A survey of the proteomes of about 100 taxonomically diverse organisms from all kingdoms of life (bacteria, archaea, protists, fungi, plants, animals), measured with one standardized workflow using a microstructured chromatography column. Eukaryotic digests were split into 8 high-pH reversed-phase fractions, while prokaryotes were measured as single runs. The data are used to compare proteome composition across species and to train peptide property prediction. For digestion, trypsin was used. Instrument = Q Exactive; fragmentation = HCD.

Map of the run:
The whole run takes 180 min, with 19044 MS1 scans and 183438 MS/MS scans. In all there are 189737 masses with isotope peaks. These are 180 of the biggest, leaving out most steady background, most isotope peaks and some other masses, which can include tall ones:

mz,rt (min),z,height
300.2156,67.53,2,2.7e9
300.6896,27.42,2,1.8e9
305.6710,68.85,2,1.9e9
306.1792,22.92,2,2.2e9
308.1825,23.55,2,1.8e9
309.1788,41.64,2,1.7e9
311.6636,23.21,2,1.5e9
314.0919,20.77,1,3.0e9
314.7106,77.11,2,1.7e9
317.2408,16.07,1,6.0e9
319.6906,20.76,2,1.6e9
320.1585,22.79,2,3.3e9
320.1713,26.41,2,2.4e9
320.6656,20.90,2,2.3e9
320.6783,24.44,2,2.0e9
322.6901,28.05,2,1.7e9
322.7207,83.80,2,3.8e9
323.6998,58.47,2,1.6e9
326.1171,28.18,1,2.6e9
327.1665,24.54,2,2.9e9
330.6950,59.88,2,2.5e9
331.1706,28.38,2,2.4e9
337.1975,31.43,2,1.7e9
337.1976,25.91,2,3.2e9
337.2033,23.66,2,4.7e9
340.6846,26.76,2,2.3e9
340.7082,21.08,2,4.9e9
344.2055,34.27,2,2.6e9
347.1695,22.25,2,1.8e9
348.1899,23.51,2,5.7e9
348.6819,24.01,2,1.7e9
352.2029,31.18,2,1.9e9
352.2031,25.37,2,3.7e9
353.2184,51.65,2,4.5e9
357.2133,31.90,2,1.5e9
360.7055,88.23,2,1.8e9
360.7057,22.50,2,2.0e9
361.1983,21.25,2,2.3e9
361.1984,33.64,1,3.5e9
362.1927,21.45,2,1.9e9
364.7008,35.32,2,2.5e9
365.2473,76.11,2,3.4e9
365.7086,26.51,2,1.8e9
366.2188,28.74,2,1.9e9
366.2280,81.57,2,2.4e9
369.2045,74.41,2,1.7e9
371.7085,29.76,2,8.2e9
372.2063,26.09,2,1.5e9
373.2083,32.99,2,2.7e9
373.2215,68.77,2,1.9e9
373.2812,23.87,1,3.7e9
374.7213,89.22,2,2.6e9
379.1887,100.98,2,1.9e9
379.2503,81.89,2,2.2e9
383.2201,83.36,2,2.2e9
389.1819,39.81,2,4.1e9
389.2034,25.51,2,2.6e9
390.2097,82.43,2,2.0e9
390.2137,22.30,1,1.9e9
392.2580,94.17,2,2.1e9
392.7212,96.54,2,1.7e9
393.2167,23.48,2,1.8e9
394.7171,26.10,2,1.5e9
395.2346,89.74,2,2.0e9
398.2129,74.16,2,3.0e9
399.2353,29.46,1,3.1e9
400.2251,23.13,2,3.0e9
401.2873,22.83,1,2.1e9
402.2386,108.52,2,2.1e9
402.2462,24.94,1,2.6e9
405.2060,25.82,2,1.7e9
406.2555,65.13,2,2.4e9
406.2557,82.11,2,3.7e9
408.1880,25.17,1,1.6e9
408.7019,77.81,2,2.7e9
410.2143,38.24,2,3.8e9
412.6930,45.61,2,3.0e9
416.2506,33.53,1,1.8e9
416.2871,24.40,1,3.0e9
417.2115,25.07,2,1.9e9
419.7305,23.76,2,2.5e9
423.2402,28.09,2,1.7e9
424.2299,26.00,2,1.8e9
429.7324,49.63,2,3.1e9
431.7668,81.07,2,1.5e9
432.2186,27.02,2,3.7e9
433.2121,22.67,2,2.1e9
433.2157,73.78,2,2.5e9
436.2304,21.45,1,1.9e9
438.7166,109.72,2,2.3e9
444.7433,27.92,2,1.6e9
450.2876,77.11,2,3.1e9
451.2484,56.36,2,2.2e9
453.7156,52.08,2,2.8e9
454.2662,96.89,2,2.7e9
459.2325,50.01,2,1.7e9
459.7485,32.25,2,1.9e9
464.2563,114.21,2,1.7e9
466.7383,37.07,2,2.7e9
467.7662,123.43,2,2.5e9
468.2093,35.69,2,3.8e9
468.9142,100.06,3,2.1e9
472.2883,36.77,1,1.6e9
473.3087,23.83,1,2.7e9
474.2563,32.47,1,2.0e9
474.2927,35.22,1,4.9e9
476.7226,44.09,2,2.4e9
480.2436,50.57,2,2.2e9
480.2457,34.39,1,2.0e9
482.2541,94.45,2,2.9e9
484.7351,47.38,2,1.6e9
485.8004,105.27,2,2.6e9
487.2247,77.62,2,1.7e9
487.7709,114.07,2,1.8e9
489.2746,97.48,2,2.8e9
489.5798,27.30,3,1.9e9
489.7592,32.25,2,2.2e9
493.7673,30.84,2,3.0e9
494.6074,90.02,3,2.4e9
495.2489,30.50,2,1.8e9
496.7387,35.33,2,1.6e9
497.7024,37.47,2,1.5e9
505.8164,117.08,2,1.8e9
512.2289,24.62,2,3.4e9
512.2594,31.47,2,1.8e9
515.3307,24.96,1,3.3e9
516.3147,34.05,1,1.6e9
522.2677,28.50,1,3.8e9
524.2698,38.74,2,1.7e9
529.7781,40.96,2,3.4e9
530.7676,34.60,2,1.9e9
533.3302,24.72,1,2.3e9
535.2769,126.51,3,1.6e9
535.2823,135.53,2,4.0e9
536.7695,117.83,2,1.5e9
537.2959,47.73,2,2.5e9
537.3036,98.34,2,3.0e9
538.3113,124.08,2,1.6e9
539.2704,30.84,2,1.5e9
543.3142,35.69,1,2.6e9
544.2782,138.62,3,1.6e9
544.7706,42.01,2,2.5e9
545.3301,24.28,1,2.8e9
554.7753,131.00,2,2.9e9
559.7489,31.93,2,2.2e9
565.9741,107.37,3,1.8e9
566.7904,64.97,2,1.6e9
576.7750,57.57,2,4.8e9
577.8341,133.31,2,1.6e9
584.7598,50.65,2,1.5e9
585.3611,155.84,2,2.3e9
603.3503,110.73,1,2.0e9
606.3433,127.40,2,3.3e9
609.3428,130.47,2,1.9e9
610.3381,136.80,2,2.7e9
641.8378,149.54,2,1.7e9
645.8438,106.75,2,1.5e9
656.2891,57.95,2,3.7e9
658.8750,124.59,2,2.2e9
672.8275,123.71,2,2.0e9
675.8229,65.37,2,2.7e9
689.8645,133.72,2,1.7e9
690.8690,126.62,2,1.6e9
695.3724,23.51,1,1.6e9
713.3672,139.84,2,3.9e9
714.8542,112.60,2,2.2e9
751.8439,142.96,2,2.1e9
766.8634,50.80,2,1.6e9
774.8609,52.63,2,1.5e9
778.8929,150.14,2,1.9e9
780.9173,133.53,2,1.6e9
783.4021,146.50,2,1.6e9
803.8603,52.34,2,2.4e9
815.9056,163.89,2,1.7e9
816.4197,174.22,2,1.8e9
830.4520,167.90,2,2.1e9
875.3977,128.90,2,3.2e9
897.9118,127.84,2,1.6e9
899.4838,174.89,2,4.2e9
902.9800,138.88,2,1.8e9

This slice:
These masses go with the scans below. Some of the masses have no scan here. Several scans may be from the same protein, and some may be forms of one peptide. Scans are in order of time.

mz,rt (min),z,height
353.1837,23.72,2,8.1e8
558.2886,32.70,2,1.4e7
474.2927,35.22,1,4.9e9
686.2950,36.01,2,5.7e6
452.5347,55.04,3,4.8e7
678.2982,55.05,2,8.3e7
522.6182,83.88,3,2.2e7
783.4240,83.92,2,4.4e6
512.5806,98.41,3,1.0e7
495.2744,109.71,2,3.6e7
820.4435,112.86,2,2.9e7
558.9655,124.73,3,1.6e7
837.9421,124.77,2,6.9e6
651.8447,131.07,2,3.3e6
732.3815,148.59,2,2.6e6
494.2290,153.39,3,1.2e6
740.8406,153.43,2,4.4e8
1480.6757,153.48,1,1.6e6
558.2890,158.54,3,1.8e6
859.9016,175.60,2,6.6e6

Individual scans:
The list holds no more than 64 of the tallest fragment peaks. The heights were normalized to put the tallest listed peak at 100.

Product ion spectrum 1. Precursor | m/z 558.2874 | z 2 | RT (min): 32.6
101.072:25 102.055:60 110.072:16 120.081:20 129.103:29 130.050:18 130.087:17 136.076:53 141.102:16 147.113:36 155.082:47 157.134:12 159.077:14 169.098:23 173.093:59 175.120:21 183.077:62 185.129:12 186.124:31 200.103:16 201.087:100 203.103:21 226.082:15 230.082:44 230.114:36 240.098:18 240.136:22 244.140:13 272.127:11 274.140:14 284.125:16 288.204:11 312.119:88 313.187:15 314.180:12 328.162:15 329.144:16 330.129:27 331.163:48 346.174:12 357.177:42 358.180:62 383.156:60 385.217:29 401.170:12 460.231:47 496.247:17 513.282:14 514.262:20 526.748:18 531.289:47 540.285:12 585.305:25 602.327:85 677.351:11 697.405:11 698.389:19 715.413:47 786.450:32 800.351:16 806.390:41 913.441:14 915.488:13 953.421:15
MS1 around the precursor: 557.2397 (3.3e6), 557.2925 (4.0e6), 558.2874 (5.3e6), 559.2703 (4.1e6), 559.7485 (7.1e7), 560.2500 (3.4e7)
Interpreted peaks:
ion	m/z
b_2	201.087
b_3-H2O	312.119
y_5	602.327
b_2-H2O	183.077
b_4-H2O	383.156
a_1	102.055
a_2	173.093
y_4	531.289
y_6	715.413
y_7	786.450
y_7-NH3(2+)	385.217
b_3	330.129
Q immonium	101.072
y_5-NH3	585.305
y_4-NH3	514.262
y_6-NH3	698.389
b_5-H2O	496.247
y_3-NH3	329.144
y_2-H2O	200.103
y_3-H2O	328.162
y_4-H2O	513.282
y_8	915.488
internal AL	185.129
y_3	346.174
internal AL-CO	157.134
b_4	401.170
internal AEA	272.127
Rank 1: EAEALAK(+57.02)QQA (prob. 90%)
Protein: SH3 domain-binding glutamic acid-rich-like protein 1 (SH3BGRL, A0A8V0Z2K4)

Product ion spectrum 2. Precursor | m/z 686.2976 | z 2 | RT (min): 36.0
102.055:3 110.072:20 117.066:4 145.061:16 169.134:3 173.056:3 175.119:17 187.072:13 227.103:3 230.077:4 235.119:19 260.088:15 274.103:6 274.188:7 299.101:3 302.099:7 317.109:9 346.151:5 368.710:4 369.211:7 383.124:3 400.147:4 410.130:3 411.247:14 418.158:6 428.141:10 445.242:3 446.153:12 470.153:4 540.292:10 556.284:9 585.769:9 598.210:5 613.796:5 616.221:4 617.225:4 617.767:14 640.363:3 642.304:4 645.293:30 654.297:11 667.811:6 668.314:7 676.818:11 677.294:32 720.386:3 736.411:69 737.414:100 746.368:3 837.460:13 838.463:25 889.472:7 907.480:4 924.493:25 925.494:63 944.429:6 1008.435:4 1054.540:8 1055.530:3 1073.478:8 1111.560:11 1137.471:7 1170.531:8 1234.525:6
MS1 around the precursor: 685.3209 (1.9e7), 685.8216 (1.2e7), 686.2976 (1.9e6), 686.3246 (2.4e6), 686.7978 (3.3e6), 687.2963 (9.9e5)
Interpreted peaks:
ion	m/z
p-H2O(2+)	677.294
H immonium	110.072
b_2	235.119
y_1	175.119
y_10(2+)	617.767
p-CH4SO(2+)	654.297
y_10-CH4SO(2+)	585.769
y_10-CH4SO	1170.531
y_9-CH4SO	1073.478
y_9	1137.471
y_8-CH4SO	944.429
y_10	1234.525
b_3-H2O	346.151
y_8	1008.435
y_6	746.368
E immonium	102.055
Rank 1: HPEM(+15.99)DEEELAR (prob. 99%)
Protein: AP-3 complex subunit delta-1 (AP3D1, A0A8V1AAZ3)

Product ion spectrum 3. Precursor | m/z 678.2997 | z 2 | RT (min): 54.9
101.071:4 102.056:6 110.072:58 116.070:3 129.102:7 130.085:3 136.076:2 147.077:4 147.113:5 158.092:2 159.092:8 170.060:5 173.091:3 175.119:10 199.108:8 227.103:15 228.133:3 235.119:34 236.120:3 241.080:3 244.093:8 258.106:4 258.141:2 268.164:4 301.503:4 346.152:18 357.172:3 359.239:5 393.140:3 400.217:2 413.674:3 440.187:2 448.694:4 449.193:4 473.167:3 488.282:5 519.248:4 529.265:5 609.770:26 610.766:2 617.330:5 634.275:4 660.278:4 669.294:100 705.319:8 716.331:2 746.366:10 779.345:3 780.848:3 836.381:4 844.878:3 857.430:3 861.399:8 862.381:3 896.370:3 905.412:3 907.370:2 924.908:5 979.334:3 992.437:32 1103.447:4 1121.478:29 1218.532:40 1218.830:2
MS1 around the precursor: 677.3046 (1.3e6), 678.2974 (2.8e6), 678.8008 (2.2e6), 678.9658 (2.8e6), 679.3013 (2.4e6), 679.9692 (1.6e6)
Compared with scan 2, this peptide measures about 16.00 Da lighter. Shared peaks include that scan's b_2, y_1 and y_6. Shifted by that mass, divided by the ion's charge: that scan's y_8 to 992.437, y_9 to 1121.478, y_10 to 1218.532, y_10(2+) to 609.770.
Interpreted peaks:
ion	m/z
p-H2O(2+)	669.294
H immonium	110.072
y_10	1218.532
b_2	235.119
y_8	992.437
y_9	1121.478
y_10(2+)	609.770
b_3-H2O	346.152
internal PE	227.103
y_6	746.366
y_1	175.119
y_7	861.399
internal PE-CO	199.108
E immonium	102.056
y_4	488.282
y_3	359.239
y_5	617.330
internal PEMD	473.167
y_1-NH3	158.092
Rank 1: HPEMDEEELAR (prob. 99%)
Protein: AP-3 complex subunit delta-1 (AP3D1, A0A8V1AAZ3)

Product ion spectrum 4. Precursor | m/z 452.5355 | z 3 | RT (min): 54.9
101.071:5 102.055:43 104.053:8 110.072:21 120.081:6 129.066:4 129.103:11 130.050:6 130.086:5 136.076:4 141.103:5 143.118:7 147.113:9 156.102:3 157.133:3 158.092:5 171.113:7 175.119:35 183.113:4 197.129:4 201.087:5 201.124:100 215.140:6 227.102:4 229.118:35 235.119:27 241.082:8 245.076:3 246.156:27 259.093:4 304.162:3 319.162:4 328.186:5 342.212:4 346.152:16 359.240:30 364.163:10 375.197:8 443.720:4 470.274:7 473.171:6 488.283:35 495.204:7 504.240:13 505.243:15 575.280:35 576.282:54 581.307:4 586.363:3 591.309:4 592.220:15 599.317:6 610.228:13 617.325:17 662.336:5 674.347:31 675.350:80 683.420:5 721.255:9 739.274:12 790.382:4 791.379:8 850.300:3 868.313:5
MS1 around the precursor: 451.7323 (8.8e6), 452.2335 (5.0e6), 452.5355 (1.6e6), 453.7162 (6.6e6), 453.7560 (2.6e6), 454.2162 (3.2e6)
The same neutral mass as scan 3, in a different charge state and at about the same time. Shared peaks include that scan's b_2, y_1, y_3, y_4 and y_5.
Interpreted peaks:
ion	m/z
E immonium	102.055
y_1	175.119
y_4	488.283
y_3	359.240
y_2	246.156
b_2	235.119
H immonium	110.072
y_5	617.325
b_3-H2O	346.152
b_5-H2O	592.220
b_5	610.228
b_6	739.274
b_3	364.163
b_6-H2O	721.255
M immonium	104.053
y_4-H2O	470.274
b_4	495.204
y_5-H2O	599.317
internal PEMD	473.171
b_7	868.313
y_1-NH3	158.092
y_3-NH3	342.212
b_7-H2O	850.300
Rank 1: HPEMDEEELAR (prob. 99%)
Protein: AP-3 complex subunit delta-1 (AP3D1, A0A8V1AAZ3)

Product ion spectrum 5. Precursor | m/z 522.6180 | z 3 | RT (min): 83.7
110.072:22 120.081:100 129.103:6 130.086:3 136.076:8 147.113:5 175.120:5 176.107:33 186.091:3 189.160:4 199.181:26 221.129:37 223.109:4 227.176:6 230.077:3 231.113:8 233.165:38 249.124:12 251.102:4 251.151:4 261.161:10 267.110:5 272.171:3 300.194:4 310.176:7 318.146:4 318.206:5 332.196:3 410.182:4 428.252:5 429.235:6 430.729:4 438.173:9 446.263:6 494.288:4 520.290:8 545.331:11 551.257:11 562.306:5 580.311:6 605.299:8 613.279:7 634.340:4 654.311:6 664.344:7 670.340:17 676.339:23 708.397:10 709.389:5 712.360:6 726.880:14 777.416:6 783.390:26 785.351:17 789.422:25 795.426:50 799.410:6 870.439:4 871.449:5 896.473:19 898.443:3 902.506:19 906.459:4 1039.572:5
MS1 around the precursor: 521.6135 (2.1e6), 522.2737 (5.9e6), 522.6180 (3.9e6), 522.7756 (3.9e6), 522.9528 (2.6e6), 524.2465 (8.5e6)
Interpreted peaks:
ion	m/z
a_2	199.181
y_7	789.422
y_6	676.339
H immonium	110.072
y_8	902.506
y_12(2+)	670.340
y_13(2+)	726.880
internal DNAH	438.173
y_9(2+)	520.290
y_5	605.299
b_6	664.344
b_2	227.176
b_7	777.416
y_1	175.120
y_9	1039.572
Rank 1: LLDNAHLIASNTQR (prob. 99%)
Protein: AP-3 complex subunit delta-1 (AP3D1, A0A8V1AAZ3)

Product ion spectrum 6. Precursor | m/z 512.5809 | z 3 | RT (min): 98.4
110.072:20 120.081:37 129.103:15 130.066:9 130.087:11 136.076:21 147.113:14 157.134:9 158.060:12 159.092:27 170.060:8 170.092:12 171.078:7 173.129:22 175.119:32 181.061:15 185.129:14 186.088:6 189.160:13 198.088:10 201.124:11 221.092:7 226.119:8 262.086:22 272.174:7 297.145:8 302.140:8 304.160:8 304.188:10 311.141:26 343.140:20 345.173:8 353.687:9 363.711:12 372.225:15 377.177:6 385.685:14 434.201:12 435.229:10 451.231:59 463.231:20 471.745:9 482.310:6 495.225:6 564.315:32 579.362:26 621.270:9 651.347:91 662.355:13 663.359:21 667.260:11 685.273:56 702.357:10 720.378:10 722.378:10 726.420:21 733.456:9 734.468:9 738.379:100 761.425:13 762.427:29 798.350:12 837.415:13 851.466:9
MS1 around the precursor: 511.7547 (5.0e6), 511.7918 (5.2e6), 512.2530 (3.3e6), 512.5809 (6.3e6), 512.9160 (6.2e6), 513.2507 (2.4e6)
Interpreted peaks: no ion series assigned
Rank 1: no peptide assigned

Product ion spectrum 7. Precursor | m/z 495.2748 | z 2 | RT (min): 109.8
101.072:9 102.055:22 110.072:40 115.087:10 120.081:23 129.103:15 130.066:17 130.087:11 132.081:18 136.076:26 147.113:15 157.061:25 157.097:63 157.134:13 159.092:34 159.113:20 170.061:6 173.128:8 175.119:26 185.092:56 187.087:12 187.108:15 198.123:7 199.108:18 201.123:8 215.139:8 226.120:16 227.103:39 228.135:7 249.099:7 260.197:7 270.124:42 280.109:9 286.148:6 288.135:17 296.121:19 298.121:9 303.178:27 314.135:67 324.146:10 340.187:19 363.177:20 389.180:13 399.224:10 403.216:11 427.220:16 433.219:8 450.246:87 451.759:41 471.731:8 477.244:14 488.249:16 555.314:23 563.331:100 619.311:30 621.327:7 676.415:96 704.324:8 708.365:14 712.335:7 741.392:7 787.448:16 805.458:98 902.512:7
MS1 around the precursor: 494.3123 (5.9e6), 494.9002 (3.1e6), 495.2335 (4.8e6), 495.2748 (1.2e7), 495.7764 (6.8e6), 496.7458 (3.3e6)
Interpreted peaks:
ion	m/z
y_5	563.331
y_7	805.458
y_6	676.415
y_4	450.246
b_3	314.135
a_2	157.097
b_2	185.092
y_8(2+)	451.759
internal PE	227.103
y_3	303.178
y_1	175.119
F immonium	120.081
E immonium	102.055
internal PEL	340.187
b_3-H2O	296.121
internal PE-CO	199.108
b_4	427.220
y_7-H2O	787.448
a_4	399.224
y_4-NH3	433.219
y_8	902.512
y_3-NH3	286.148
Rank 1: SPELLFGAR (prob. 99%)
Protein: Cyclin-dependent kinase 7 (CDK7, A0A8V0Y2I5)

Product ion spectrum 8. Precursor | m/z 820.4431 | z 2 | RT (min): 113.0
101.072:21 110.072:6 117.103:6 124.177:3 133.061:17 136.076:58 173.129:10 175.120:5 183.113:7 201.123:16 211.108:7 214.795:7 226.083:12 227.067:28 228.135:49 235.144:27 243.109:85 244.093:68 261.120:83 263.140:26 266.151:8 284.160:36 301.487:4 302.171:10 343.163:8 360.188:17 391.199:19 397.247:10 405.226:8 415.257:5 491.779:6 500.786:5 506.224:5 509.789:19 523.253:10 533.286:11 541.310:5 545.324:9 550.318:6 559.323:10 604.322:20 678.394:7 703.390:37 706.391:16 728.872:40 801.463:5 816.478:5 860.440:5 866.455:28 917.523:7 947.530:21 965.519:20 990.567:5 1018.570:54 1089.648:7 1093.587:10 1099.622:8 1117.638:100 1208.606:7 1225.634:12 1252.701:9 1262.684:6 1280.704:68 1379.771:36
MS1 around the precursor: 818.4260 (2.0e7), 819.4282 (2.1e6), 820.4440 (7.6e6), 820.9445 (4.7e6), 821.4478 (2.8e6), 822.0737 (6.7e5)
Interpreted peaks:
ion	m/z
b_11	1117.638
y_2-H2O	243.109
y_2	261.120
y_2-NH3	244.093
b_12	1280.704
Y immonium	136.076
b_10	1018.570
internal VQ	228.135
b_3-H2O	284.160
b_13	1379.771
internal VY-CO	235.144
internal VY	263.140
b_9	947.530
Q immonium	101.072
internal PGHIQA	604.322
b_10(2+)	509.789
internal YVQ	391.199
y_1	133.061
y_3	360.188
b_2	201.123
b_7	706.391
y_11	1225.634
internal PGHIQ	533.286
a_2	173.129
b_4-H2O	397.247
b_11(2+)	559.323
y_4	523.253
b_3	302.171
a_12	1252.701
b_11-H2O	1099.622
internal LPGH	405.226
y_3-NH3	343.163
a_7	678.394
y_11-NH3	1208.606
a_11	1089.648
b_2-H2O	183.113
b_12-H2O	1262.684
b_11-H2O(2+)	550.318
H immonium	110.072
b_8-H2O	801.463
b_4	415.257
y_4-NH3	506.224
b_10-H2O(2+)	500.786
Rank 1: VTTLPGHIQAVYVQN (prob. 99%)
Protein: AP-3 complex subunit delta-1 (AP3D1, A0A8V1AAZ3)

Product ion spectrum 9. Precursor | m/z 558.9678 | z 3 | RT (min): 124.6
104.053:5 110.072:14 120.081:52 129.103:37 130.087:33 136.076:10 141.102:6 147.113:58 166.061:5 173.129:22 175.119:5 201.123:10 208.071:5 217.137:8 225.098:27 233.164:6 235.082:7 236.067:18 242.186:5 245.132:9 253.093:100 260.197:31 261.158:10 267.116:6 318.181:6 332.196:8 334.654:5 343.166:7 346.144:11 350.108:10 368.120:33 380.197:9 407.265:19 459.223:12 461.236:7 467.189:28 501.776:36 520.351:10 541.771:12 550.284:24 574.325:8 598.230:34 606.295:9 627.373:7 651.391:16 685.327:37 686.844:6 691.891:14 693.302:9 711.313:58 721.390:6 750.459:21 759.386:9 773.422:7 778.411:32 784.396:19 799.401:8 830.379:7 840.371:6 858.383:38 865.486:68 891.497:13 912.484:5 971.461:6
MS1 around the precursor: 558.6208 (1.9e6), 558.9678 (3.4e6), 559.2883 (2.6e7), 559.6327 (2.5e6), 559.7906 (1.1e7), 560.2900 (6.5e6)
Interpreted peaks:
ion	m/z
y_1	147.113
F immonium	120.081
y_1-H2O	129.103
b_5	685.327
y_1-NH3	130.087
y_7	778.411
b_6	784.396
y_8	891.497
y_2	261.158
y_3	332.196
y_5	574.325
y_4	461.236
b_5(2+)	343.166
y_6	721.390
internal LGF	318.181
b_5-NH3(2+)	334.654
Rank 1: K(+57.02)QQQDVLGFLEANK (prob. 55%); or KQQQD(+57.02)VLGFLEANK (prob. 10%); or (+57.02)-KQQQDVLGFLEANK (prob. 5%)
These differ only in where the modification sits.
Protein: SH3 domain-binding glutamic acid-rich-like protein 1 (SH3BGRL, A0A8V0Z2K4), if the peptide is right

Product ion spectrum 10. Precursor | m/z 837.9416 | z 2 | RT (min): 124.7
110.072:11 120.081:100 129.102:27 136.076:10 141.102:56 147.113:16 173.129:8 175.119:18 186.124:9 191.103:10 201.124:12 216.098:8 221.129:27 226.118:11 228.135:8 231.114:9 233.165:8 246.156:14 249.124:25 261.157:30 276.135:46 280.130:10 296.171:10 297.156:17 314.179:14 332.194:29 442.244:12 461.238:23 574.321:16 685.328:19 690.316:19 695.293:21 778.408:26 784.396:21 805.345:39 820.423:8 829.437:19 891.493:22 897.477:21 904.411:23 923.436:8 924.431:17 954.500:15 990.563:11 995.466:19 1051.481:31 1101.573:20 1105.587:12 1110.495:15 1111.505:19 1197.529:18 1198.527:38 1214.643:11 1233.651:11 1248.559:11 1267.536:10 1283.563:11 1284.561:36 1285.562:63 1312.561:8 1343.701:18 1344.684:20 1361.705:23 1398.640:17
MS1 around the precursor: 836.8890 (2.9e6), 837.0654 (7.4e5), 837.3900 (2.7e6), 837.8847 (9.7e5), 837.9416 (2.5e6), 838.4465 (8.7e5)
Interpreted peaks:
ion	m/z
F immonium	120.081
y_2	261.157
y_3	332.194
y_1-H2O	129.102
y_7	778.408
y_4	461.238
y_12	1361.705
y_8	891.493
b_7	897.477
b_6	784.396
b_9	1101.573
y_12-NH3	1344.684
p-NH3(2+)	829.437
b_5	685.328
b_11	1343.701
b_2-NH3	297.156
y_1	147.113
y_5	574.321
b_8	954.500
b_2	314.179
y_10	1105.587
b_3	442.244
y_11	1233.651
b_10	1214.643
y_9	990.563
b_2-H2O	296.171
Rank 1: K(+57.02)QQQDVLGFLEANK (prob. 85%)
Protein: SH3 domain-binding glutamic acid-rich-like protein 1 (SH3BGRL, A0A8V0Z2K4)

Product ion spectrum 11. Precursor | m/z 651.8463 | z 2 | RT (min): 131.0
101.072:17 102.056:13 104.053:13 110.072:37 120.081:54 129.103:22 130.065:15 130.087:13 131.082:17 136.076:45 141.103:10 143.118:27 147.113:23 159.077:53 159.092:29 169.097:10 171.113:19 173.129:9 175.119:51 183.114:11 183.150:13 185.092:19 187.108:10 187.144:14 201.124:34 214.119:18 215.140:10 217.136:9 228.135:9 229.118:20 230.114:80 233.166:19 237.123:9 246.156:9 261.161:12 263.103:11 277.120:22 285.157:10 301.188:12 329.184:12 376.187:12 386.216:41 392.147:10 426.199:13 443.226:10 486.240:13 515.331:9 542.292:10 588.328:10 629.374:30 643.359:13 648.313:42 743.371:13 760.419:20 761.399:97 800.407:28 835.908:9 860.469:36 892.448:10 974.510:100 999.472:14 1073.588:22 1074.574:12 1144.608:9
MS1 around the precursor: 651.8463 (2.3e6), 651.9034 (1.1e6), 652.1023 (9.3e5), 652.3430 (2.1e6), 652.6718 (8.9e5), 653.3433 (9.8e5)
Interpreted peaks:
ion	m/z
y_8	974.510
y_6	761.399
b_3	230.114
b_2	159.077
y_1	175.119
y_5	648.313
y_7	860.469
y_9	1073.588
a_2	131.082
b_5-NH3	426.199
E immonium	102.056
b_4	329.184
a_4	301.188
internal AVN	285.157
b_5	443.226
b_6	542.292
y_2	246.156
y_10	1144.608
Rank 1: SAAVNVIC(+57.02)ELAR (prob. 99%)
Protein: AP-3 complex subunit delta-1 (AP3D1, A0A8V1AAZ3) (or a close relative)

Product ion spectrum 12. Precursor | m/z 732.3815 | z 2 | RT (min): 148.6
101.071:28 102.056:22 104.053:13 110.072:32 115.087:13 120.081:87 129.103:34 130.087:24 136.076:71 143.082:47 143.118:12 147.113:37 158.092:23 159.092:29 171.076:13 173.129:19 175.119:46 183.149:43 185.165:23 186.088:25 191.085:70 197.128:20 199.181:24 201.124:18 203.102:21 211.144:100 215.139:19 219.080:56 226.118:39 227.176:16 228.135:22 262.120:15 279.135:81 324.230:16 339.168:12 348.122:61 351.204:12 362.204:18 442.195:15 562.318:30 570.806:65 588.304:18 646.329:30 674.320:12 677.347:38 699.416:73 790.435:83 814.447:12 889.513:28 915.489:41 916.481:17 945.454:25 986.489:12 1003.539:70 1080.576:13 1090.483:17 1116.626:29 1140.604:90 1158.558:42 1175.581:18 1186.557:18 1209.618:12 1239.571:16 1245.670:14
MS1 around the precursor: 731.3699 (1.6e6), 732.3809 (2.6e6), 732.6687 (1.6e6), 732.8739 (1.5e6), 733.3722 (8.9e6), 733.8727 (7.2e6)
Interpreted peaks:
ion	m/z
y_7	790.435
y_9	1003.539
a_2	191.085
b_3	348.122
b_2	219.080
y_6	677.347
y_1	147.113
y_1-H2O	129.103
y_5	562.318
y_10	1116.626
y_1-NH3	130.087
E immonium	102.056
y_3	362.204
y_11	1245.670
M immonium	104.053
b_6	674.320
Rank 1: SMELNVLDSLNTK (prob. 90%)
Protein: AP-3 complex subunit delta-1 (AP3D1, A0A8V1AAZ3)

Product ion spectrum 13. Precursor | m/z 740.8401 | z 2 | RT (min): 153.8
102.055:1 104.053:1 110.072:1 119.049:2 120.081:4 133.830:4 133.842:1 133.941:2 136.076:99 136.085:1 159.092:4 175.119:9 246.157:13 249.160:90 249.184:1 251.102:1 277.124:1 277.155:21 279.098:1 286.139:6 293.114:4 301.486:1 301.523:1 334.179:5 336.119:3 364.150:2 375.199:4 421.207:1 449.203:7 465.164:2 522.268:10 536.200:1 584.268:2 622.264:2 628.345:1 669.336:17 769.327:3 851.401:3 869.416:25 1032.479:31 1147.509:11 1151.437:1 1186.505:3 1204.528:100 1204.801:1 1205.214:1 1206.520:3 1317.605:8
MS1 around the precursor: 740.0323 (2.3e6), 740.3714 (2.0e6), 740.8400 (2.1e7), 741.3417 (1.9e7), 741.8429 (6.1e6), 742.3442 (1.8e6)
Interpreted peaks:
ion	m/z
y_10	1204.528
Y immonium	136.076
a_2	249.160
y_8	1032.479
y_7	869.416
b_2	277.155
y_5	669.336
y_2	246.157
y_9	1147.509
y_4	522.268
y_1	175.119
y_11	1317.605
b_4	449.203
internal LGD	286.139
b_3	334.179
y_3	375.199
F immonium	120.081
internal YE	293.114
internal GDY	336.119
y_7-H2O	851.401
internal YEA	364.150
internal GDYE	465.164
internal DY	279.098
a_4	421.207
internal DY-CO	251.102
E immonium	102.055
Rank 1: YLGDYEAFFEAR (prob. 99%)
Protein: SH3 domain-binding glutamic acid-rich-like protein 1 (SH3BGRL, A0A8V0Z2K4)

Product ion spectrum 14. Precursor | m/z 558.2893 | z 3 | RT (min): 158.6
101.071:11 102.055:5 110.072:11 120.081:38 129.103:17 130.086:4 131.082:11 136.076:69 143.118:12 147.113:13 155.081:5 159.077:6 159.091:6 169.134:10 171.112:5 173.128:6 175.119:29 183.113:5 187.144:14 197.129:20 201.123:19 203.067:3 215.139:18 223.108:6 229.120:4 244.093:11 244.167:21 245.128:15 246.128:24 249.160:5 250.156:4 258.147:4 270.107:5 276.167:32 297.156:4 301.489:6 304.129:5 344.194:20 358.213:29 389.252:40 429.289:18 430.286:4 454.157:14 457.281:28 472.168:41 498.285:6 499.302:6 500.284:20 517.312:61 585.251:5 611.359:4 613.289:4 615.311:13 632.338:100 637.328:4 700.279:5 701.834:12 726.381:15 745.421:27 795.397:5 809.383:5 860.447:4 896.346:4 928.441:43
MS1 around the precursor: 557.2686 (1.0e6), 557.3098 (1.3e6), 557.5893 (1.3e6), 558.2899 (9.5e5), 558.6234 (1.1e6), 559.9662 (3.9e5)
Interpreted peaks:
ion	m/z
y_5	632.338
y_4	517.312
b_9	928.441
internal PGDSD	472.168
y_3	389.252
F immonium	120.081
y_2	276.167
internal PFL	358.213
y_1	175.119
b_4	457.281
y_6	745.421
b_3	344.194
y_4-NH3	500.284
b_2	197.129
internal DL-CO	201.123
a_4	429.289
internal LT	215.139
b_7	726.381
internal PF	245.128
internal LT-CO	187.144
y_5-NH3	615.311
internal DQ	244.093
Q immonium	101.071
a_2	169.134
y_4-H2O	499.302
internal PGD	270.107
internal PG	155.081
internal PGDSDL	585.251
b_8-H2O	795.397
internal DL	229.120
y_7	860.447
y_4-H2O(2+)	250.156
b_6	611.359
internal DS	203.067
Rank 1: VPFLPGDSDLDQLTR (prob. 99%)
Protein: Cyclin-dependent kinase 7 (CDK7, A0A8V0Y2I5)

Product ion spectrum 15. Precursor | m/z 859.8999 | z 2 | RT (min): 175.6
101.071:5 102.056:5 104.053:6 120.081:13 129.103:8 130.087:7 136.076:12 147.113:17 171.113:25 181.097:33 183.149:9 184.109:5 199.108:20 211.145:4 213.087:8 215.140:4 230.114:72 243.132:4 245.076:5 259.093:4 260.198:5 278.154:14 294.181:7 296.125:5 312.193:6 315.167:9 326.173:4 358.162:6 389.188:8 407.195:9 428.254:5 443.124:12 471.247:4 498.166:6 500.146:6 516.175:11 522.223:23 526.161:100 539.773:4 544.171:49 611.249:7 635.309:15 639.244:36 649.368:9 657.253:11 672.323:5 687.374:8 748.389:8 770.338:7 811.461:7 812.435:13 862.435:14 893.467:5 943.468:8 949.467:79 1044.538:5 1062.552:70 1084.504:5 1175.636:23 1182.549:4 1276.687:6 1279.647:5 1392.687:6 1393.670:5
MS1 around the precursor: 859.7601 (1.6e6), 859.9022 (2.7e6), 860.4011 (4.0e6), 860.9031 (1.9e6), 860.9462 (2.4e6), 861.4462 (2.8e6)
Interpreted peaks:
ion	m/z
b_5-H2O	526.161
y_8	949.467
y_9	1062.552
b_5	544.171
b_6-H2O	639.244
internal PT-H2O	181.097
internal PT-CO	171.113
y_10	1175.636
y_4	522.223
internal PT	199.108
y_1	147.113
y_5	635.309
y_7	862.435
y_2	278.154
b_4	443.124
a_5	516.175
b_6	657.253
y_3	407.195
internal LSN	315.167
y_6	748.389
y_1-H2O	129.103
internal DP	213.087
y_3-H2O	389.188
y_12(2+)	687.374
internal PTL-H2O	294.181
b_7	770.338
y_1-NH3	130.087
M immonium	104.053
internal PTL	312.193
internal LDE	358.162
y_11	1276.687
b_10	1084.504
internal DE	245.076
internal LLSN	428.254
E immonium	102.056
y_9-H2O	1044.538
internal TL	215.140
internal LLDE	471.247
Rank 1: C(+39.99)SDPTLLSNLLDEMK (prob. 70%)
Protein: AP-3 complex subunit delta-1 (AP3D1, A0A8V1AAZ3), if the peptide is right

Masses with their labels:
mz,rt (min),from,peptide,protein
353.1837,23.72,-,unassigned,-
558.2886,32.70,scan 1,EAEALAK(+57.02)QQA,SH3BGRL
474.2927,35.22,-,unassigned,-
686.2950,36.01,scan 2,HPEM(+15.99)DEEELAR,AP3D1
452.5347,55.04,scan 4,HPEMDEEELAR,AP3D1
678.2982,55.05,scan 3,HPEMDEEELAR,AP3D1
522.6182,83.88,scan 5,LLDNAHLIASNTQR,AP3D1
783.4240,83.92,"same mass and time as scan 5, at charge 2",LLDNAHLIASNTQR,AP3D1
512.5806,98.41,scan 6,unassigned,-
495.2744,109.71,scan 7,SPELLFGAR,CDK7
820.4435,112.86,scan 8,VTTLPGHIQAVYVQN,AP3D1
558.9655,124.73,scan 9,K(+57.02)QQQDVLGFLEANK (uncertain),"SH3BGRL, if the peptide is right"
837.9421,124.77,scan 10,K(+57.02)QQQDVLGFLEANK,SH3BGRL
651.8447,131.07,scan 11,SAAVNVIC(+57.02)ELAR,AP3D1 (or a close relative)
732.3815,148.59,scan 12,SMELNVLDSLNTK,AP3D1
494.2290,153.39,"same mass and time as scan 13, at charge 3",YLGDYEAFFEAR,SH3BGRL
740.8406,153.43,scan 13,YLGDYEAFFEAR,SH3BGRL
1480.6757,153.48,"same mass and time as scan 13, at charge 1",YLGDYEAFFEAR,SH3BGRL
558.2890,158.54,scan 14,VPFLPGDSDLDQLTR,CDK7
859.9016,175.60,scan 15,C(+39.99)SDPTLLSNLLDEMK (uncertain),"AP3D1, if the peptide is right"

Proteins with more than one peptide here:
- Scans 1, 10 and 13: 3 peptides of SH3 domain-binding glutamic acid-rich-like protein 1 (SH3BGRL, A0A8V0Z2K4). These scans cover residues 32-45, 89-100 and 119-128 of its 128 residues. Scan 9 may belong here too.
- Scans 2, 3, 4, 5, 8, 11 and 12: 5 peptides of AP-3 complex subunit delta-1 (AP3D1, A0A8V1AAZ3). These scans cover residues 201-212, 462-475, 511-525, 657-667 and 1003-1015 of its 1193 residues. 1 of the peptides could also come from a close relative. Scan 15 may belong here too.
- Scans 7 and 14: 2 peptides of Cyclin-dependent kinase 7 (CDK7, A0A8V0Y2I5). These scans cover residues 189-197 and 219-233 of its 354 residues.